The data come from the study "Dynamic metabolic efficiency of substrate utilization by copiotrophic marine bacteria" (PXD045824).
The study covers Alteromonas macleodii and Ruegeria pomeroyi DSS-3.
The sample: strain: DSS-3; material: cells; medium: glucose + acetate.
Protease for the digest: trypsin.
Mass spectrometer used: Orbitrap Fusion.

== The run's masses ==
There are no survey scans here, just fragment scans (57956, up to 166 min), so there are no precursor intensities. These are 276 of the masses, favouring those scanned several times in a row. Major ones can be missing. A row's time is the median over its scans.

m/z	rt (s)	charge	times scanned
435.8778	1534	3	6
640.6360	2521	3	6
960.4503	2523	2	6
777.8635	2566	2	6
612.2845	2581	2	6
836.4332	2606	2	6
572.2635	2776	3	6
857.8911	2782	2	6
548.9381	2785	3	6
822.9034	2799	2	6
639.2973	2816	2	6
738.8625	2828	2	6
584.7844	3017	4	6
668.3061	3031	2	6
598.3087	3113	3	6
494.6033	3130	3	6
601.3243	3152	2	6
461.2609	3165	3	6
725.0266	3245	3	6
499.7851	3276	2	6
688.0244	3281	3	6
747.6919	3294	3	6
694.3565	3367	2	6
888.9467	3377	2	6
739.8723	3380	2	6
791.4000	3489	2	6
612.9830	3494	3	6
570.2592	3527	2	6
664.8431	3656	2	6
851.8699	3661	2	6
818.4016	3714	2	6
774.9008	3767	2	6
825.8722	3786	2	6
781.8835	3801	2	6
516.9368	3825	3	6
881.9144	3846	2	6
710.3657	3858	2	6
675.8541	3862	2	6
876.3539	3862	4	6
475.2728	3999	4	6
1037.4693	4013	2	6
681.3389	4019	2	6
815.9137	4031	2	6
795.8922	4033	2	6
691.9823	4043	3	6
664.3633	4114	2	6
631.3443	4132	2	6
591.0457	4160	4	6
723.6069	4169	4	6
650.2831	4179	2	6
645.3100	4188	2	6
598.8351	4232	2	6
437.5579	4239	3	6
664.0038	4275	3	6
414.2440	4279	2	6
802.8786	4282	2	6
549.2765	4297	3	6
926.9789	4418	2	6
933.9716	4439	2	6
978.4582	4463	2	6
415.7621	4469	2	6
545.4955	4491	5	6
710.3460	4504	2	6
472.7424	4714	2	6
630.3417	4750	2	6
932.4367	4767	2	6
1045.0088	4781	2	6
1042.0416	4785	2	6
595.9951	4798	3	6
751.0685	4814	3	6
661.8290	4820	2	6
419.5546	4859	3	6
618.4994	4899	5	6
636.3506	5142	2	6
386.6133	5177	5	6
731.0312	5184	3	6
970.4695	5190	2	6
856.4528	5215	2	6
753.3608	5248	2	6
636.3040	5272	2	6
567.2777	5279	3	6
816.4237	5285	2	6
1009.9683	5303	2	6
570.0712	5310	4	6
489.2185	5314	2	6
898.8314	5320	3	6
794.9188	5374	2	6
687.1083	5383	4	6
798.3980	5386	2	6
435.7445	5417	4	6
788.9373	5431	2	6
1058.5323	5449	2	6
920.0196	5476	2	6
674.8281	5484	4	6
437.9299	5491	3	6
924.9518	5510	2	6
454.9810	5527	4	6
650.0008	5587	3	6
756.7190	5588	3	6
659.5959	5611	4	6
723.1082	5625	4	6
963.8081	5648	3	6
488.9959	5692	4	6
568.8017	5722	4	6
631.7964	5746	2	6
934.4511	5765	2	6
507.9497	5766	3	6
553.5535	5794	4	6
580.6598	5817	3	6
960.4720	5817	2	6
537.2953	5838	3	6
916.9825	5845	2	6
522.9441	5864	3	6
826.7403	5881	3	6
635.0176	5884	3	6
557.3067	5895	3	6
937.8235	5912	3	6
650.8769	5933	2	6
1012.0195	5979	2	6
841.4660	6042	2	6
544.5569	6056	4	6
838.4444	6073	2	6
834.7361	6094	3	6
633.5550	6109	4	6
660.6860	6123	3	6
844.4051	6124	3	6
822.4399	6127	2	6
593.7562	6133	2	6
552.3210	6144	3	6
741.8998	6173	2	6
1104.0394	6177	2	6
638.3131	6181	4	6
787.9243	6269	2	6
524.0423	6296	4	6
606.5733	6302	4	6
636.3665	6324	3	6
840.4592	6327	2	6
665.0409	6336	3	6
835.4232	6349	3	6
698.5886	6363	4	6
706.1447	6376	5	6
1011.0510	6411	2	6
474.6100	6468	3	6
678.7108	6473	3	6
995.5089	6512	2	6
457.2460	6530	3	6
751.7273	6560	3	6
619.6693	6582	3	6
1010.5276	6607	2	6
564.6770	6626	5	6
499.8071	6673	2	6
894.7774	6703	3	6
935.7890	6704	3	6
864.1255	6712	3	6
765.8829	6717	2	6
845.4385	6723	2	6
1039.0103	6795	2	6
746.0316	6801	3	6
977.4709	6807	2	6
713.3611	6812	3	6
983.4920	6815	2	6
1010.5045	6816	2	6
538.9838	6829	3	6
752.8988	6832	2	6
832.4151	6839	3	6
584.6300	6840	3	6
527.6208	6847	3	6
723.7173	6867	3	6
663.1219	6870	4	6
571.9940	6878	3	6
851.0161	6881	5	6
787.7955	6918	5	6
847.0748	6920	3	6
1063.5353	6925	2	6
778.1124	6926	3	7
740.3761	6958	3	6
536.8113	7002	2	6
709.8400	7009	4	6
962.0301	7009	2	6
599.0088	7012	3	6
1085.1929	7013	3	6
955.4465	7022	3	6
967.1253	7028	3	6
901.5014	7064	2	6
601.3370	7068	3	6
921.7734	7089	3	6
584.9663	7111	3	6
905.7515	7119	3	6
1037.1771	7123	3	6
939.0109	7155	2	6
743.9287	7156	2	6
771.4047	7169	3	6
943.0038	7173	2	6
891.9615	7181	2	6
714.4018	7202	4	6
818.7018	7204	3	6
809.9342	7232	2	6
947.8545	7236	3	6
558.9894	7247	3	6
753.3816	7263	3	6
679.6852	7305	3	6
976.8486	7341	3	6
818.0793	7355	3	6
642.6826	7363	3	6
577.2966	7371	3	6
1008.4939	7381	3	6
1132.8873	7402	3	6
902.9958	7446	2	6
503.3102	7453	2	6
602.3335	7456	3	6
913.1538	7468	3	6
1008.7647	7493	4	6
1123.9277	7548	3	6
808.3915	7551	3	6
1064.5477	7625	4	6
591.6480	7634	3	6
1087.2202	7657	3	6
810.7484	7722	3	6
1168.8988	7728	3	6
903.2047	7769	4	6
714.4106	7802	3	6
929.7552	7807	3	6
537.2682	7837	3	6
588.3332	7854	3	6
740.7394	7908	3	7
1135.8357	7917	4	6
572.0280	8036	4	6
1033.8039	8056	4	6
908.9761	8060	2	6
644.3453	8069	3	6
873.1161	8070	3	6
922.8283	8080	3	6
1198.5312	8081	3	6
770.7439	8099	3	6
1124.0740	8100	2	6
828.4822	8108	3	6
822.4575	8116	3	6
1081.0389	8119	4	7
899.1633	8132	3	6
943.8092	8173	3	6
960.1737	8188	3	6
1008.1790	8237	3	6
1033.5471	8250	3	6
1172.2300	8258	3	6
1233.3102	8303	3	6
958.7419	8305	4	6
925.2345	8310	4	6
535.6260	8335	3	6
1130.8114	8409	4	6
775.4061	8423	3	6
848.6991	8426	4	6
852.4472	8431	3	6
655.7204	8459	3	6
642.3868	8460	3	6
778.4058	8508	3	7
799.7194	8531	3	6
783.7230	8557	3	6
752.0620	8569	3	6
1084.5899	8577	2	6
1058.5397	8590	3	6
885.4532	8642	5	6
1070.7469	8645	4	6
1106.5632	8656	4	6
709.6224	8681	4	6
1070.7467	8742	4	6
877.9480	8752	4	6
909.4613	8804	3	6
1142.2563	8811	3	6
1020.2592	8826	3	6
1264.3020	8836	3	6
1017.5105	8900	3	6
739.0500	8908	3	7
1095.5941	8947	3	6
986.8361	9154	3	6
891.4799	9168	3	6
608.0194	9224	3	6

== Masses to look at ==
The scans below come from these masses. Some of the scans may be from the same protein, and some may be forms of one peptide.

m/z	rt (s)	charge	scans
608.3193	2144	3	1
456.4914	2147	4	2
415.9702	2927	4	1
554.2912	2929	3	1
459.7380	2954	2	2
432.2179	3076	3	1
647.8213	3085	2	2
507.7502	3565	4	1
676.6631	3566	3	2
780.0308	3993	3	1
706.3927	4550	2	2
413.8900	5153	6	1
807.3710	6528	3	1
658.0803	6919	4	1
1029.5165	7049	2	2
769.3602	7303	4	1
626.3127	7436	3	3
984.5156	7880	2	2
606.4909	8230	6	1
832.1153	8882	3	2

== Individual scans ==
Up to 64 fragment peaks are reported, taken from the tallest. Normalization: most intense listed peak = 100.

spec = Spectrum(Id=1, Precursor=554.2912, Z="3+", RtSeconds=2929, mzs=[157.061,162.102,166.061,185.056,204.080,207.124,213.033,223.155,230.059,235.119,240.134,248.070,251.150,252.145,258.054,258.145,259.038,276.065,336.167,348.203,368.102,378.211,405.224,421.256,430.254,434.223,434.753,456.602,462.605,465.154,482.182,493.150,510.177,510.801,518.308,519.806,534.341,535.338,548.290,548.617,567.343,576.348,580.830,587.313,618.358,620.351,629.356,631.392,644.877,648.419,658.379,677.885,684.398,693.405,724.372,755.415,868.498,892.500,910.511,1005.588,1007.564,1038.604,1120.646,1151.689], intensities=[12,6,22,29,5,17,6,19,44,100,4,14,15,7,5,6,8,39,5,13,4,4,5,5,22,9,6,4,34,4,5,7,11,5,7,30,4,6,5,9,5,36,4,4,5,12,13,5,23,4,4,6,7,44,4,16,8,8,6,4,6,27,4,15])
Fragment annotation: none made
Best hit: unidentified

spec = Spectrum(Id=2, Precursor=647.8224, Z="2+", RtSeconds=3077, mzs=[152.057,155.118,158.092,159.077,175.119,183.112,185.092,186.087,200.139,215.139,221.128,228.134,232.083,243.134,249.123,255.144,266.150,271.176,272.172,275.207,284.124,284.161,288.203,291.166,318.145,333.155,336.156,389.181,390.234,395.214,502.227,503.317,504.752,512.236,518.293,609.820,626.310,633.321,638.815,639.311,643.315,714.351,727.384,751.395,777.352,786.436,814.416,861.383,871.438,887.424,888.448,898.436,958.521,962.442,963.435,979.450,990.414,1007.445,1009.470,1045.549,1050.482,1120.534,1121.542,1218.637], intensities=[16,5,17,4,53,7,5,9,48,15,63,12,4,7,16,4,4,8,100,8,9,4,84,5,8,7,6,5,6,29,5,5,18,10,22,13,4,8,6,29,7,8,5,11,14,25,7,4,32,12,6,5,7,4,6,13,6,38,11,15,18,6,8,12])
Fragment annotation:
175.119  y1
288.203  y2
518.293  y4
633.321  y5
395.214  y6 2+
228.134  b2
777.352  b6
389.181  b6 2+
1007.445  b8
1120.534  b9
158.092  y1-NH3
271.176  y2-NH3
887.424  y7-NH3
1050.482  y8-NH3
990.414  b8-NH3
200.139  a2
979.450  a8
638.815  p-H2O 2+
639.311  p-NH3 2+
215.139  internal EI-CO
243.134  internal EI
502.227  internal RDTE
1121.542  b9 isotope
Best hit: NLYDRDTEIR
Match probability: 0.99
Source protein: MOSC domain protein (SPO3104, Q5LNU9)
Probably co-isolated: TFSATPADIDKK (2+), giving b2 249.123, y2 275.207, b3 336.156, y3 390.234, y4 503.317, y7 786.436, y9 958.521, y10 1045.549

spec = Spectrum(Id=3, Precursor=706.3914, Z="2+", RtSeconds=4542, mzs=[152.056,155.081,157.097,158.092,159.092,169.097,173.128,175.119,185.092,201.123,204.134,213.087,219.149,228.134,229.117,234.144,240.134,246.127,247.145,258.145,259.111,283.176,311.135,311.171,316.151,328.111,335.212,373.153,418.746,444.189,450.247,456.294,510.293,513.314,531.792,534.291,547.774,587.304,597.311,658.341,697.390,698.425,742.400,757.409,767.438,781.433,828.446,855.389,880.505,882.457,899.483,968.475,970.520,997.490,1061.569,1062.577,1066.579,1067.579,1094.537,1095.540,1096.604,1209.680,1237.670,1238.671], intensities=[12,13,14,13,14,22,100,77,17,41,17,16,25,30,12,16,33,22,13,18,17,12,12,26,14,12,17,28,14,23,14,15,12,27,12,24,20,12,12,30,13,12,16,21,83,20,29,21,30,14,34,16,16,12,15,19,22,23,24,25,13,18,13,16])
Fragment annotation:
175.119  y1
513.314  y5
335.212  y6 2+
157.097  b2
258.145  b3
899.483  b8
450.247  b8 2+
1237.670  b12
158.092  y1-NH3
781.433  y7-NH3
880.505  y8-NH3
1066.579  y9-NH3
1238.671  y11-NH3
240.134  b3-H2O
311.171  b4-H2O
882.457  b8-NH3
1209.680  a12
697.390  p-H2O 2+
159.092  Imm-W
1067.579  y9-NH3 isotope
Best hit: GVTAWVERPGALR
Match probability: 0.90
Source protein: MOSC domain protein (SPO3104, Q5LNU9)
Probably co-isolated: SIDPDDGSLYLSK (2+), giving b2 201.123, y2 234.144, b3 316.151, y4 510.293, y9 997.490, y10 1094.537

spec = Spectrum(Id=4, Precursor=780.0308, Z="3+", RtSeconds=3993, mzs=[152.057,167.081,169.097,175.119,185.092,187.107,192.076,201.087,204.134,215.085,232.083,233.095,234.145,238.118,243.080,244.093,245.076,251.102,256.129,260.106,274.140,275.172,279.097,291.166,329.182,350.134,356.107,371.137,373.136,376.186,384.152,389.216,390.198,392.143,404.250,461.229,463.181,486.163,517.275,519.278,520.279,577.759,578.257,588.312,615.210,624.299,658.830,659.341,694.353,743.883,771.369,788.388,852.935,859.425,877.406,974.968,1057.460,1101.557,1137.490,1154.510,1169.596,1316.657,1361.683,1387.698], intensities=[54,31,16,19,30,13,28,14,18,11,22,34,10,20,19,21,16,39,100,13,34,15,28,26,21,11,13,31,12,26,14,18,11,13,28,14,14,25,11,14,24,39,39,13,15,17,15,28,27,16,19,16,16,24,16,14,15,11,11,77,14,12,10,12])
Fragment annotation: none made
Best hit: no peptide assigned
Seems to contain ions of: VSSMPGNDFYANEK (2+), giving b2 187.107, b3 274.140, y3 390.198, y5 624.299, y6 771.369, y9 1057.460, y10 1154.510

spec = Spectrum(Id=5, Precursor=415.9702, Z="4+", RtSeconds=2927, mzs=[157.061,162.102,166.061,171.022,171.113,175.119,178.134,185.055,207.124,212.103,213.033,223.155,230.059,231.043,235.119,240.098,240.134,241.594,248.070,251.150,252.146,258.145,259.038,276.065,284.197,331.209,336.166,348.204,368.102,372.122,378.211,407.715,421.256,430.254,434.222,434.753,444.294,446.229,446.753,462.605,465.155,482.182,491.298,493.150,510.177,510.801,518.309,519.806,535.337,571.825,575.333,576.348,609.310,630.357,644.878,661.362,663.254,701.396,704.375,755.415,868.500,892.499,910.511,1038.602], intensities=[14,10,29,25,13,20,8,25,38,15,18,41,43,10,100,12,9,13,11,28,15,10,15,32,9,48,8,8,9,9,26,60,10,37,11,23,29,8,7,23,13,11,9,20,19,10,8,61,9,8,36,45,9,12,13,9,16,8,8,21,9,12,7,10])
Fragment annotation: none made
Best hit: no confident match

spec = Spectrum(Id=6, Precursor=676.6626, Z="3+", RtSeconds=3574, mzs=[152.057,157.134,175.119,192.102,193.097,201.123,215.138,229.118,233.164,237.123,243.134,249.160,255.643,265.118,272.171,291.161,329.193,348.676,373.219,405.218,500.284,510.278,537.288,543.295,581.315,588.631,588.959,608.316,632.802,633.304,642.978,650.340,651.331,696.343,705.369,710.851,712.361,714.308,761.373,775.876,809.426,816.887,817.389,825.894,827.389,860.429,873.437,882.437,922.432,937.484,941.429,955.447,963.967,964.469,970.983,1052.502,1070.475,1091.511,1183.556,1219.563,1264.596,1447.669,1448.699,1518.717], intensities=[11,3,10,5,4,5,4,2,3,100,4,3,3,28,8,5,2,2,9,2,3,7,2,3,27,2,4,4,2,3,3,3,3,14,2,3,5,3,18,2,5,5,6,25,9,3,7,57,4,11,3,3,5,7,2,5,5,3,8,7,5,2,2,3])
Fragment annotation:
175.119  y1
272.171  y2
373.219  y3
510.278  y4
255.643  y4 2+
581.315  y5
291.161  y5 2+
696.343  y6
348.676  y6 2+
809.426  y7
405.218  y7 2+
937.484  y9
1052.502  y10
1264.596  y12
632.802  y12 2+
710.851  y13 2+
761.373  y14 2+
825.894  y15 2+
882.437  y16 2+
588.631  y16 3+
963.967  y17 2+
642.978  y17 3+
265.118  b2
1219.563  b11
1447.669  b13
1518.717  b14
816.887  y15-H2O 2+
817.389  y15-NH3 2+
873.437  y16-H2O 2+
955.447  y17-NH3 2+
237.123  a2
201.123  internal LD-CO
215.138  internal IE-CO
229.118  internal LD
243.134  internal IE
500.284  internal IETR
633.304  y12 2+ isotope
964.469  y17 2+ isotope
Best hit: TYIETRPDDGALDAHTPR
Match probability: 0.99
Source protein: Cytochrome c550, putative (SPO1515, Q5LT99)

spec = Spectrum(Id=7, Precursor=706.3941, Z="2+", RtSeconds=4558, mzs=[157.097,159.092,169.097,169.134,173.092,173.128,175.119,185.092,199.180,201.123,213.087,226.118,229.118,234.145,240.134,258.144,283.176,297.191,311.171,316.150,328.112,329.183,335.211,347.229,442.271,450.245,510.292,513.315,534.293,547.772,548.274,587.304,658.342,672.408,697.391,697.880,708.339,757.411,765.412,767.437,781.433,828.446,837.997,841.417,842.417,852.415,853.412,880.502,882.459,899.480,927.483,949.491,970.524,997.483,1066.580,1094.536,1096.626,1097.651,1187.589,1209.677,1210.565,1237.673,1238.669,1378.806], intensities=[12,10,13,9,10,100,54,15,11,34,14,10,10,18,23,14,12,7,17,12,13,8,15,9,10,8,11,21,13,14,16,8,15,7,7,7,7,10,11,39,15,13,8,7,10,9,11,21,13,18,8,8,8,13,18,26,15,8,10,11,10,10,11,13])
Same precursor as scan 3 and at about the same time. The peaks in common include scan 3's b2, b3, b8, b8 2+, b12, y1, y5 and y6 2+.
Fragment annotation:
175.119  y1
513.315  y5
335.211  y6 2+
157.097  b2
258.144  b3
329.183  b4
899.480  b8
450.245  b8 2+
1237.673  b12
781.433  y7-NH3
880.502  y8-NH3
1066.580  y9-NH3
1238.669  y11-NH3
240.134  b3-H2O
311.171  b4-H2O
882.459  b8-NH3
1209.677  a12
697.391  p-H2O 2+
697.880  p-NH3 2+
226.118  internal PGA
159.092  Imm-W
Best hit: GVTAWVERPGALR
Match probability: 0.99
Source protein: MOSC domain protein (SPO3104, Q5LNU9)
Probably co-isolated: SIDPDDGSLYLSK (2+), giving b2 201.123, y2 234.145, b3 316.150, y3 347.229, y4 510.292, y9 997.483, y10 1094.536

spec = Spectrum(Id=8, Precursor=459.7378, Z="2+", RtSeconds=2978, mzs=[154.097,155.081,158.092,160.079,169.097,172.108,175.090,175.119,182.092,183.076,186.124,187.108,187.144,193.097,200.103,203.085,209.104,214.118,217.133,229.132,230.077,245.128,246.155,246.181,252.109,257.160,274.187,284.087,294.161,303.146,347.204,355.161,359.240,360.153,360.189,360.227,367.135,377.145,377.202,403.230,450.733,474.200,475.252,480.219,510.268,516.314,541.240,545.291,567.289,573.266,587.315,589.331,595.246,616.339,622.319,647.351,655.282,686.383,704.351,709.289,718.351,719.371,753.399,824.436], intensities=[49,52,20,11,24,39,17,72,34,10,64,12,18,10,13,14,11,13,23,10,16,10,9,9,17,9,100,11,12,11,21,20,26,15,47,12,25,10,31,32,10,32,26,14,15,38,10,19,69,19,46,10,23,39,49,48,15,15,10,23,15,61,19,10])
Fragment annotation:
175.119  y1
246.155  y2
359.240  y3
589.331  y5
686.383  y6
158.092  y1-NH3
229.132  y2-NH3
450.733  p-H2O 2+
Best hit: MTPTELAR
Match probability: 0.90
Also possible: QAPFDNVK, 0.05
Source protein: Ribosomal-protein-alanine acetyltransferase, putative (SPO0380, Q5LXG1)
Probably co-isolated: HNDLDNVGYTAR (3+), giving b2 252.109, y3 347.204, b3 367.135, b4 480.219, y4 510.268, y5 567.289, b5 595.246, b6 709.289

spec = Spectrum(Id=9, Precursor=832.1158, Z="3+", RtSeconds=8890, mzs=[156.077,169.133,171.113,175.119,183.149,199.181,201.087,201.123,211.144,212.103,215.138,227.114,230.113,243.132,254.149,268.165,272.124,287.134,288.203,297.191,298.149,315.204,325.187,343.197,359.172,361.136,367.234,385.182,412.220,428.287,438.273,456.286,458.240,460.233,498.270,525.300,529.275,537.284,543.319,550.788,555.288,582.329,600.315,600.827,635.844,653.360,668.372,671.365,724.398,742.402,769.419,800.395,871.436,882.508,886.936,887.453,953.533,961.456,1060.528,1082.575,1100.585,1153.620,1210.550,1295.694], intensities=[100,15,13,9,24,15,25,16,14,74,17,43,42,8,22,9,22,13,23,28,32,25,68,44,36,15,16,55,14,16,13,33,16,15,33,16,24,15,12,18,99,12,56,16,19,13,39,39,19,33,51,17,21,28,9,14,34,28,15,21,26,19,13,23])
Fragment annotation:
156.077  y1
227.114  y2
298.149  y3
385.182  y4
498.270  y5
555.288  y6
668.372  y7
769.419  y8
882.508  y9
953.533  y10
1082.575  y11
1153.620  y12
1295.694  y14
230.113  b3
343.197  b4
456.286  b5
543.319  b6
671.365  b8
742.402  b9
1100.585  b12
537.284  y6-H2O
212.103  b3-H2O
325.187  b4-H2O
438.273  b5-H2O
525.300  b6-H2O
582.329  b7-H2O
653.360  b8-H2O
724.398  b9-H2O
315.204  a4
428.287  a5
171.113  internal VA
201.087  internal AE
201.123  internal SL
215.138  internal LT
272.124  internal AAE
287.134  internal SGAA
359.172  internal PNF
458.240  internal PNFV
529.275  internal PNFVA
600.315  internal PNFVAA
Best hit: AASLISGAAPNFVAAAEALTIGLSAAH
Match probability: 0.99
Source protein: Cytochrome c550, putative (SPO1515, Q5LT99)

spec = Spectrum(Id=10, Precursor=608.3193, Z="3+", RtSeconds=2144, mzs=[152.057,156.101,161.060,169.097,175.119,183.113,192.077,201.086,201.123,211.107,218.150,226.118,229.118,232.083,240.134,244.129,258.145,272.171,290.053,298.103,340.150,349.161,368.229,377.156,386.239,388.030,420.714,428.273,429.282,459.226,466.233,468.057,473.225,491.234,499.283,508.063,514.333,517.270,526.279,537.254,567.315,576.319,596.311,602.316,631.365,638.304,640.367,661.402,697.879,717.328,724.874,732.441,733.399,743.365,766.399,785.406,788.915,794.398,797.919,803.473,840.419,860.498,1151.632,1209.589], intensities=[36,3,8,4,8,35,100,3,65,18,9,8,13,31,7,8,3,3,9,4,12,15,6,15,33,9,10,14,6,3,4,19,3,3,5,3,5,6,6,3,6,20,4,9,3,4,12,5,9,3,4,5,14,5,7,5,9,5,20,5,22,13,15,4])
Fragment annotation:
218.150  y2
386.239  y4
514.333  y5
661.402  y6
732.441  y7
803.473  y8
860.498  y9
499.283  y10 2+
1151.632  y12
576.319  y12 2+
640.367  y13 2+
697.879  y14 2+
733.399  y15 2+
797.919  y16 2+
229.118  b2
368.229  y4-H2O
788.915  y16-H2O 2+
211.107  b2-H2O
340.150  b3-H2O
473.225  b9-H2O 2+
537.254  b11-H2O 2+
794.398  b16-H2O 2+
201.123  a2
602.316  p-H2O 3+
169.097  internal PA
201.086  internal EA
240.134  internal PAA
244.129  internal DK
349.161  internal PGHG
491.234  internal PGHGAA
Best hit: EVEADKPGHGAAFKPAAK
Match probability: 0.99
Source protein: MOSC domain protein (SPO3104, Q5LNU9)

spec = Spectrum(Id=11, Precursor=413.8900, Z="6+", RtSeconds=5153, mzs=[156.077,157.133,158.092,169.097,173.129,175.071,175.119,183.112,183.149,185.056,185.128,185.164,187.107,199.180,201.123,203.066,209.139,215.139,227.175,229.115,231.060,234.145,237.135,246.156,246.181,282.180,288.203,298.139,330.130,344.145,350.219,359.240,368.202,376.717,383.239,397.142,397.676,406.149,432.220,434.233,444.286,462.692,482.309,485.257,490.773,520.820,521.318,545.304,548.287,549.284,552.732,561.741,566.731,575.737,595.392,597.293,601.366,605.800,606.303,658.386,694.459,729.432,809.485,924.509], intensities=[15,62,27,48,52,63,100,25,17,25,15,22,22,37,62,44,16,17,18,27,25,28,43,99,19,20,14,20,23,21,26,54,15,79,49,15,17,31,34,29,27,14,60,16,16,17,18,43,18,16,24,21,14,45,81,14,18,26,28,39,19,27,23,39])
Fragment annotation: none made
Best hit: no peptide assigned

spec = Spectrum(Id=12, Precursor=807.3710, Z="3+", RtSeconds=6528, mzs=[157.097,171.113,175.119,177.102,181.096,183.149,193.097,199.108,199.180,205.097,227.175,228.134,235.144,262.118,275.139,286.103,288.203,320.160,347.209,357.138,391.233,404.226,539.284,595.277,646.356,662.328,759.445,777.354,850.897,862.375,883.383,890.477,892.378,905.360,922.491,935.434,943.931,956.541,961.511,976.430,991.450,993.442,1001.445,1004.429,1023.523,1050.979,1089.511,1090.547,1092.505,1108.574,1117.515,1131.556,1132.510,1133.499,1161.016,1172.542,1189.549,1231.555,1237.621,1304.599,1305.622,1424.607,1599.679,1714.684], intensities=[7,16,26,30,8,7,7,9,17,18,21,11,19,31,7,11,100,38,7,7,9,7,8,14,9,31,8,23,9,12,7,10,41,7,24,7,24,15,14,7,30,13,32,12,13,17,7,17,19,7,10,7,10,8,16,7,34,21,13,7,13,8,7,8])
Fragment annotation: none made
Best hit: none found
Seems to contain ions of: SDTAFEAMILETQR (2+), giving y1 175.119, y3 404.226, y5 646.356, y7 890.477, y8 961.511, y10 1237.621

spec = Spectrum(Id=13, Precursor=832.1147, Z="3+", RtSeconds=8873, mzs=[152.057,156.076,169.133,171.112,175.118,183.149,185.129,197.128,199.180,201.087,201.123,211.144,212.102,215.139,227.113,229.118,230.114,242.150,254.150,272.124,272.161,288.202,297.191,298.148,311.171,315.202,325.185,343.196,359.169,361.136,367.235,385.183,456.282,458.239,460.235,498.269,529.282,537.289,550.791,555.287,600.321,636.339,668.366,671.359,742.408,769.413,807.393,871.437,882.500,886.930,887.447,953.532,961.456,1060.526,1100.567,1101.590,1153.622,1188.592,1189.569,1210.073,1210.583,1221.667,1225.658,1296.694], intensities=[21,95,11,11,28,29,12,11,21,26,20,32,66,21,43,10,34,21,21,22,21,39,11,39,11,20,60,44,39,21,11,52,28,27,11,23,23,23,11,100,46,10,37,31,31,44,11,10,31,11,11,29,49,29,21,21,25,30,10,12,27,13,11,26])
Same precursor as scan 9 and at about the same time. Shared peaks include that scan's y4, y5, y6, y7, y8, y9, y10 and y12.
Fragment annotation:
156.076  y1
227.113  y2
298.148  y3
385.183  y4
498.269  y5
555.287  y6
668.366  y7
769.413  y8
882.500  y9
953.532  y10
1153.622  y12
230.114  b3
343.196  b4
456.282  b5
671.359  b8
742.408  b9
1100.567  b12
212.102  b3-H2O
325.185  b4-H2O
315.202  a4
171.112  internal VA
185.129  internal AL
197.128  internal LT-H2O
201.087  internal AE
201.123  internal SL
215.139  internal LT
242.150  internal VAA
254.150  internal ASL-H2O
272.124  internal AAE
272.161  internal ASL
359.169  internal PNF
458.239  internal PNFV
Best hit: AASLISGAAPNFVAAAEALTIGLSAAH
Match probability: 0.99
Source protein: Cytochrome c550, putative (SPO1515, Q5LT99)

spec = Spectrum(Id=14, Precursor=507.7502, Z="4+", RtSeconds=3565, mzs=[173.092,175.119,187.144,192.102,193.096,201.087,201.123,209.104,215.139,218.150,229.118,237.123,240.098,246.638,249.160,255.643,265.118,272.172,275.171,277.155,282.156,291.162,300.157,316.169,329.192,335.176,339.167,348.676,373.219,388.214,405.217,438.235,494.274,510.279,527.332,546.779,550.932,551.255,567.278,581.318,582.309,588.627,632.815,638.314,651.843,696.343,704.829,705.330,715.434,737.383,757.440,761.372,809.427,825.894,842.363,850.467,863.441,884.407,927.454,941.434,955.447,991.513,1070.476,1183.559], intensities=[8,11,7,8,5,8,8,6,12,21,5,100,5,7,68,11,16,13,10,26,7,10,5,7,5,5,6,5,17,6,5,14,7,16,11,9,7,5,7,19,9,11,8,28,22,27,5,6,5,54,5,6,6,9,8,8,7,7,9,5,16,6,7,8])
Same neutral mass as scan 6, in a different charge state and at about the same time. Recurring here: scan 6's y5 2+, y6, y6 2+, y7, y7 2+, y14 2+, y15 2+ and y16 3+.
Fragment annotation:
175.119  y1
272.172  y2
373.219  y3
510.279  y4
255.643  y4 2+
581.318  y5
291.162  y5 2+
696.343  y6
348.676  y6 2+
809.427  y7
405.217  y7 2+
761.372  y14 2+
825.894  y15 2+
550.932  y15 3+
588.627  y16 3+
265.118  b2
246.638  y4-H2O 2+
282.156  y5-H2O 2+
863.441  y8-NH3
955.447  y17-NH3 2+
237.123  a2
201.123  internal LD-CO
209.104  internal AH
229.118  internal LD
249.160  internal YI-CO
277.155  internal YI
300.157  internal ALD
Best hit: TYIETRPDDGALDAHTPR
Match probability: 0.99
Source protein: Cytochrome c550, putative (SPO1515, Q5LT99)

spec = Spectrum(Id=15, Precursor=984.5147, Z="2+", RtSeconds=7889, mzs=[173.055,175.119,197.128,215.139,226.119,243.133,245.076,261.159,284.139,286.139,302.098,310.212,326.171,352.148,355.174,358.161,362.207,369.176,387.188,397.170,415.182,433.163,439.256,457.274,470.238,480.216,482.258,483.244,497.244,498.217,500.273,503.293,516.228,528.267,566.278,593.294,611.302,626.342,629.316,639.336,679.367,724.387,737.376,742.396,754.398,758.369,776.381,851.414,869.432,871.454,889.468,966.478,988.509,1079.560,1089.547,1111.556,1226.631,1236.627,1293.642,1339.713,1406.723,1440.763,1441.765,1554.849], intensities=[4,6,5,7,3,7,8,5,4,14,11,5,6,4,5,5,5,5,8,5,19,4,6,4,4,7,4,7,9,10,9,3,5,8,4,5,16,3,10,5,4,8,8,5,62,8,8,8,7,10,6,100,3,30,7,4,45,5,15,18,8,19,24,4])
Fragment annotation:
470.238  y4
626.342  y5
754.398  y6
869.432  y7
966.478  y8
1079.560  y9
1226.631  y10
1339.713  y11
1440.763  y12
286.139  b3
415.182  b4
528.267  b5
629.316  b6
742.396  b7
889.468  b8
355.174  y3-H2O
737.376  y6-NH3
851.414  y7-H2O
397.170  b4-H2O
611.302  b6-H2O
724.387  b7-H2O
871.454  b8-H2O
387.188  a4
500.273  a5
173.055  internal GD
197.128  internal LT-H2O
215.139  internal LT
243.133  internal EL
245.076  internal DE
261.159  internal LF
284.139  internal PW
302.098  internal GDE
326.171  internal IPD
358.161  internal DEL
362.207  internal TLF
497.244  internal PDQR
1441.765  y12 isotope
Best hit: LGDELTLFIPDQRPWAP
Match probability: 0.99
Source protein: MOSC domain protein (SPO3104, Q5LNU9)

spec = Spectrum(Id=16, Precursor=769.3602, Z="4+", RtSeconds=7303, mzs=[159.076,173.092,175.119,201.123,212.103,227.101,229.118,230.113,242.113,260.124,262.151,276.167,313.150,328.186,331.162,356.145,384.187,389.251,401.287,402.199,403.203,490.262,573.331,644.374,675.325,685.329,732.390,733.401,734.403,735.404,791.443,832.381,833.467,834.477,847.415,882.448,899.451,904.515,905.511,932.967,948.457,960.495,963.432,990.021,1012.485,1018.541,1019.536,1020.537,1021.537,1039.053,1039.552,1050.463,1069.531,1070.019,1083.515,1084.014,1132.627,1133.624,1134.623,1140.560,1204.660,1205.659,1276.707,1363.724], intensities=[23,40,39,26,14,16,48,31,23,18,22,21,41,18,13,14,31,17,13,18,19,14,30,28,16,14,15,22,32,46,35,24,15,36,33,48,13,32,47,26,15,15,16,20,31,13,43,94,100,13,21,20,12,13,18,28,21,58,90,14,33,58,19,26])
Fragment annotation: none made
Best hit: no reliable match

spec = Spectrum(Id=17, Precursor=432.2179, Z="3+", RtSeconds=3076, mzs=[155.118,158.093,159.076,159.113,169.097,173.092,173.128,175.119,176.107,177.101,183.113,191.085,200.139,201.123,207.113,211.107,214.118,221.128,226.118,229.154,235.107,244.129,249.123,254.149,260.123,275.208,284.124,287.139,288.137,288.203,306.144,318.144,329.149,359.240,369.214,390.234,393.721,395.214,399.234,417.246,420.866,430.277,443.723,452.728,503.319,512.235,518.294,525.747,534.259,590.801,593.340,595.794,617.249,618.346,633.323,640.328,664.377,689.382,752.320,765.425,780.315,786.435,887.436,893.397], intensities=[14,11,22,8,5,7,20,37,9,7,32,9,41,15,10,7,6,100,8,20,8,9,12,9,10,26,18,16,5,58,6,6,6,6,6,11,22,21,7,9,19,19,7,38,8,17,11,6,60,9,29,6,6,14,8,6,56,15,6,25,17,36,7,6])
Same neutral mass as scan 2, at another charge and at about the same time. The peaks in common include scan 2's y1, y2, y4, y5 and y6 2+.
Fragment annotation:
175.119  y1
288.203  y2
417.246  y3
518.294  y4
633.323  y5
395.214  y6 2+
452.728  y7 2+
534.259  y8 2+
590.801  y9 2+
158.093  y1-NH3
399.234  y3-H2O
443.723  y7-H2O 2+
525.747  y8-NH3 2+
211.107  b2-NH3
200.139  a2
Best hit: NLYDRDTEIR
Match probability: 0.99
Source protein: MOSC domain protein (SPO3104, Q5LNU9)
Probably co-isolated: TFSATPADIDKK (3+), giving b2 249.123, y2 275.208, y3 390.234, y4 503.319, y5 618.346, y6 689.382, y7 786.435

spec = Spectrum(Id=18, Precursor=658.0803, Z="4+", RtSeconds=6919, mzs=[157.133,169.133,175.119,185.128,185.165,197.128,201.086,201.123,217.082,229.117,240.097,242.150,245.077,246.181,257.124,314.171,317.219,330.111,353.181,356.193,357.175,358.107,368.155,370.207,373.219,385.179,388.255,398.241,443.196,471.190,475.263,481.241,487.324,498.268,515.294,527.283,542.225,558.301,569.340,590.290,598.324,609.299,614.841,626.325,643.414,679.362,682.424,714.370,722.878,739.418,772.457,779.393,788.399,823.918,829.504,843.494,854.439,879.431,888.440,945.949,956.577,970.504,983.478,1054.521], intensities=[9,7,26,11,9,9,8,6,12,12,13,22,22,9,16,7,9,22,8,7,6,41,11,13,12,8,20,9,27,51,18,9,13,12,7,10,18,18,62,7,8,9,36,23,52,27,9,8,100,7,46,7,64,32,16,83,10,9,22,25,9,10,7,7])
Fragment annotation:
175.119  y1
475.263  y4
590.290  y5
558.301  y9 2+
614.841  y10 2+
679.362  y11 2+
722.878  y12 2+
788.399  y13 2+
823.918  y14 2+
888.440  y15 2+
945.949  y16 2+
242.150  b2
370.207  b3
498.268  b4
626.325  b5
854.439  b7
983.478  b8
1054.521  b9
970.504  y8-NH3
714.370  y12-NH3 2+
779.393  y13-H2O 2+
879.431  y15-H2O 2+
353.181  b3-NH3
481.241  b4-NH3
609.299  b5-NH3
201.086  internal EA
201.123  internal LD-CO
217.082  internal SE
229.117  internal LD
245.077  internal DE
257.124  internal QQ
357.175  internal QLD
Best hit: LQQQQLDEAMSELQQLRDQTAR
Match probability: 0.99
Source protein: Transcriptional regulator, merR family (SPO2912, Q5LPD6)

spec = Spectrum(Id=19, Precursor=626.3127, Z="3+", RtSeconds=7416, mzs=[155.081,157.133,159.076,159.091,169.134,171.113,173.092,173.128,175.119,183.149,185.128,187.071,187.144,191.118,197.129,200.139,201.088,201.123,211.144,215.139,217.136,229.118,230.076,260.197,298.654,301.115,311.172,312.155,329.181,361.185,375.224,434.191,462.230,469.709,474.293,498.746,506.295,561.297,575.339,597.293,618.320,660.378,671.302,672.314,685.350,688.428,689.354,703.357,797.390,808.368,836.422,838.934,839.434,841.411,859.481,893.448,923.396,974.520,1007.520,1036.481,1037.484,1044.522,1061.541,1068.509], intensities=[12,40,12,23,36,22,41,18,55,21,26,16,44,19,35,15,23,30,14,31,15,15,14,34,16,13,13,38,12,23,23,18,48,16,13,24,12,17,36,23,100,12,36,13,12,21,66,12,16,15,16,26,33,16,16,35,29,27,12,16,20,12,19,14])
Fragment annotation:
175.119  y1
361.185  y3
462.230  y4
561.297  y5
618.320  y6
689.354  y7
836.422  y8
893.448  y9
201.088  b2
173.092  a2
312.155  internal PVD
329.181  internal AGVT
671.302  internal PVDMLD
Best hit: AEPVDMLDLGFAGVTGER
Match probability: 0.90
Source protein: MOSC domain protein (SPO3104, Q5LNU9)
Probably co-isolated: VADNITAMSDGNLTVDLK (3+), giving b2 171.113, y2 260.197, y3 375.224, y4 474.293, y5 575.339, b7 685.350, y6 688.428, y8 859.481, y9 974.520, y10 1061.541

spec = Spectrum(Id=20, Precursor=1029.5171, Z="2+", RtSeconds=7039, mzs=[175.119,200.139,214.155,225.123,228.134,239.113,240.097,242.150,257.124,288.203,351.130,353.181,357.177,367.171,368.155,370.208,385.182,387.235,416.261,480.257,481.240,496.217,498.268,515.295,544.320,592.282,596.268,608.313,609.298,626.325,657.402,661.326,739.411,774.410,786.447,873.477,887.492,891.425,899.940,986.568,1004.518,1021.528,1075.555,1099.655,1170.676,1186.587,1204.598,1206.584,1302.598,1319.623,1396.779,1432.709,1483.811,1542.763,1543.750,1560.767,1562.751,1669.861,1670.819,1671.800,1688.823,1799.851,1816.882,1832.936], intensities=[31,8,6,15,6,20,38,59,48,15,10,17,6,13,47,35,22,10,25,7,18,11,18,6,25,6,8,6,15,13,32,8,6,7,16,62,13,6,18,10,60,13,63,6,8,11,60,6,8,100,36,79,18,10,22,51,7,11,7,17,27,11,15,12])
Relative to scan 18, the neutral mass is about 571.27 Da lighter. The peaks in common include scan 18's b2, b3, b4, b5 and y1.
Fragment annotation:
175.119  y1
288.203  y2
416.261  y3
544.320  y4
657.402  y5
786.447  y6
873.477  y7
1004.518  y8
1075.555  y9
1204.598  y10
1319.623  y11
1432.709  y12
1560.767  y13
1688.823  y14
1816.882  y15
242.150  b2
370.208  b3
498.268  b4
626.325  b5
739.411  b6
1186.587  y10-H2O
1302.598  y11-NH3
1542.763  y13-H2O
1543.750  y13-NH3
1670.819  y14-H2O
1671.800  y14-NH3
1799.851  y15-NH3
899.940  y15-H2O 2+
225.123  b2-NH3
353.181  b3-NH3
480.257  b4-H2O
481.240  b4-NH3
608.313  b5-H2O
609.298  b5-NH3
214.155  a2
257.124  internal QQ
357.177  internal QLD
385.182  internal QQQ
Best hit: LQQQQLDEAMSELQQLR
Match probability: 0.99
Source protein: Transcriptional regulator, merR family (SPO2912, Q5LPD6)

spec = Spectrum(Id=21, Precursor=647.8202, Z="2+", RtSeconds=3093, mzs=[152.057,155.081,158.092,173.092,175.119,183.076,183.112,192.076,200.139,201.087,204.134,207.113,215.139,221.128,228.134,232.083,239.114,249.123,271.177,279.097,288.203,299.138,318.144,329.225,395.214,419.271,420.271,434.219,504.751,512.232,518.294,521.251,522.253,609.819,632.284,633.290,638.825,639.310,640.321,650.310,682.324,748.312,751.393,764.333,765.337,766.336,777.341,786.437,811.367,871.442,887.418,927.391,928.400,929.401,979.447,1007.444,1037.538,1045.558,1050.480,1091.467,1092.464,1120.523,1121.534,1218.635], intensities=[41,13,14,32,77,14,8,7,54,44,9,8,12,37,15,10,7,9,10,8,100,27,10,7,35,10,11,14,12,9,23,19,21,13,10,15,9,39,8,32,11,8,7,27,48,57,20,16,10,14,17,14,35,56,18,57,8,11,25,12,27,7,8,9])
Same precursor as scan 2 and at about the same time. Recurring here: scan 2's b2, b8, b9, y1, y2, y4 and y6 2+.
Fragment annotation:
175.119  y1
288.203  y2
518.294  y4
395.214  y6 2+
228.134  b2
1007.444  b8
1120.523  b9
158.092  y1-NH3
271.177  y2-NH3
887.418  y7-NH3
1050.480  y8-NH3
200.139  a2
979.447  a8
639.310  p-NH3 2+
1121.534  b9 isotope
Best hit: NLYDRDTEIR
Match probability: 0.99
Source protein: MOSC domain protein (SPO3104, Q5LNU9)

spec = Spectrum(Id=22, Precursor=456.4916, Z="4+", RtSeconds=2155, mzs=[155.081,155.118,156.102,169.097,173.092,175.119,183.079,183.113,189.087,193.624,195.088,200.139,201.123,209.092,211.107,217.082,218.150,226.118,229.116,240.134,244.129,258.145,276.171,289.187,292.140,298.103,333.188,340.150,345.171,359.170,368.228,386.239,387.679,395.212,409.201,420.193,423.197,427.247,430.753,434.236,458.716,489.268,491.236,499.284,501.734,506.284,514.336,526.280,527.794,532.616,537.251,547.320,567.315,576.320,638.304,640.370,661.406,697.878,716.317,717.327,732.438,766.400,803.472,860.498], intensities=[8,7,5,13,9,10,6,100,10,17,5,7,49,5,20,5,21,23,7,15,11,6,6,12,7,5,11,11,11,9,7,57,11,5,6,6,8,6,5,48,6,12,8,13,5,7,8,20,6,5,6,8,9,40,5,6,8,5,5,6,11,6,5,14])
Same neutral mass as scan 10, at another charge and at about the same time. Shared peaks include that scan's y6, y7, y8, y9, y10 2+, y12 2+, y13 2+ and y14 2+.
Fragment annotation:
218.150  y2
289.187  y3
386.239  y4
193.624  y4 2+
514.336  y5
661.406  y6
732.438  y7
803.472  y8
860.498  y9
430.753  y9 2+
499.284  y10 2+
333.188  y10 3+
527.794  y11 2+
576.320  y12 2+
640.370  y13 2+
427.247  y13 3+
697.878  y14 2+
489.268  y15 3+
229.116  b2
200.139  y2-H2O
368.228  y4-H2O
211.107  b2-H2O
340.150  b3-H2O
501.734  b10-H2O 2+
537.251  b11-H2O 2+
201.123  a2
155.081  internal PG
169.097  internal PA
195.088  internal GH
240.134  internal PAA
244.129  internal DK
276.171  internal FK
292.140  internal PGH
491.236  internal PGHGAA
Best hit: EVEADKPGHGAAFKPAAK
Match probability: 0.99
Source protein: MOSC domain protein (SPO3104, Q5LNU9)

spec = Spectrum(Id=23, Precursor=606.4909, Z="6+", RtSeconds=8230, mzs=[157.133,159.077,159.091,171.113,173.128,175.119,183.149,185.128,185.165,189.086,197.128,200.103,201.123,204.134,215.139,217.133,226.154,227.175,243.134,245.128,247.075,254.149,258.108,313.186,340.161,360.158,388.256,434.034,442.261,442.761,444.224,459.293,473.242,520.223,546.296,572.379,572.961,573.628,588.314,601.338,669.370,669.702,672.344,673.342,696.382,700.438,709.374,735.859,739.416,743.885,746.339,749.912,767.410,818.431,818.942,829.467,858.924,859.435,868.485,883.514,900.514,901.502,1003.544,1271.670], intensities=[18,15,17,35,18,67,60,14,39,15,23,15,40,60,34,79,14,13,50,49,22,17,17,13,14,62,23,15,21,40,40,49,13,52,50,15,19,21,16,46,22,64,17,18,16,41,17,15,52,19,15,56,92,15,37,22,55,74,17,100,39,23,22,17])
Fragment annotation: none made
Best hit: unknown

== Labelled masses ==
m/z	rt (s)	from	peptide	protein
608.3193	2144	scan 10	EVEADKPGHGAAFKPAAK	MOSC domain protein (Q5LNU9)
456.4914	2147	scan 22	EVEADKPGHGAAFKPAAK	MOSC domain protein (Q5LNU9)
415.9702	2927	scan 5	no label	-
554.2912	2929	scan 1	no label	-
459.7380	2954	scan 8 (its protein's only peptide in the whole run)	MTPTELAR	Ribosomal-protein-alanine acetyltransferase, putative (Q5LXG1) (rests on one peptide)
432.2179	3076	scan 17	NLYDRDTEIR	MOSC domain protein (Q5LNU9)
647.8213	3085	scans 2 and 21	NLYDRDTEIR	MOSC domain protein (Q5LNU9)
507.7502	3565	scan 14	TYIETRPDDGALDAHTPR	Cytochrome c550, putative (Q5LT99)
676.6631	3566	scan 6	TYIETRPDDGALDAHTPR	Cytochrome c550, putative (Q5LT99)
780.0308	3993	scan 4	no label	-
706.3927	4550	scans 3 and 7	GVTAWVERPGALR	MOSC domain protein (Q5LNU9)
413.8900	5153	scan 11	no label	-
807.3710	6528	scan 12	no label	-
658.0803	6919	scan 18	LQQQQLDEAMSELQQLRDQTAR	Transcriptional regulator, merR family (Q5LPD6)
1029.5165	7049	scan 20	LQQQQLDEAMSELQQLR	Transcriptional regulator, merR family (Q5LPD6)
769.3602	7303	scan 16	no label	-
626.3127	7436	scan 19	AEPVDMLDLGFAGVTGER	MOSC domain protein (Q5LNU9)
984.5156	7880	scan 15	LGDELTLFIPDQRPWAP	MOSC domain protein (Q5LNU9)
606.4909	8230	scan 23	no label	-
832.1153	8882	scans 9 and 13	AASLISGAAPNFVAAAEALTIGLSAAH	Cytochrome c550, putative (Q5LT99)

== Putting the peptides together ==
- Scans 2, 3, 7, 10, 15, 17, 19, 21 and 22: 5 peptides of MOSC domain protein (SPO3104, Q5LNU9). These scans cover residues 28-45, 59-68, 142-159 and 163-192 of its 192 residues.
- Scans 6, 9, 13 and 14: 2 peptides of Cytochrome c550, putative (SPO1515, Q5LT99). These scans cover residues 136-153 and 198-224 of its 224 residues.
- Scans 18 and 20: 2 peptides of Transcriptional regulator, merR family (SPO2912, Q5LPD6). These scans cover residues 98-119 of its 122 residues.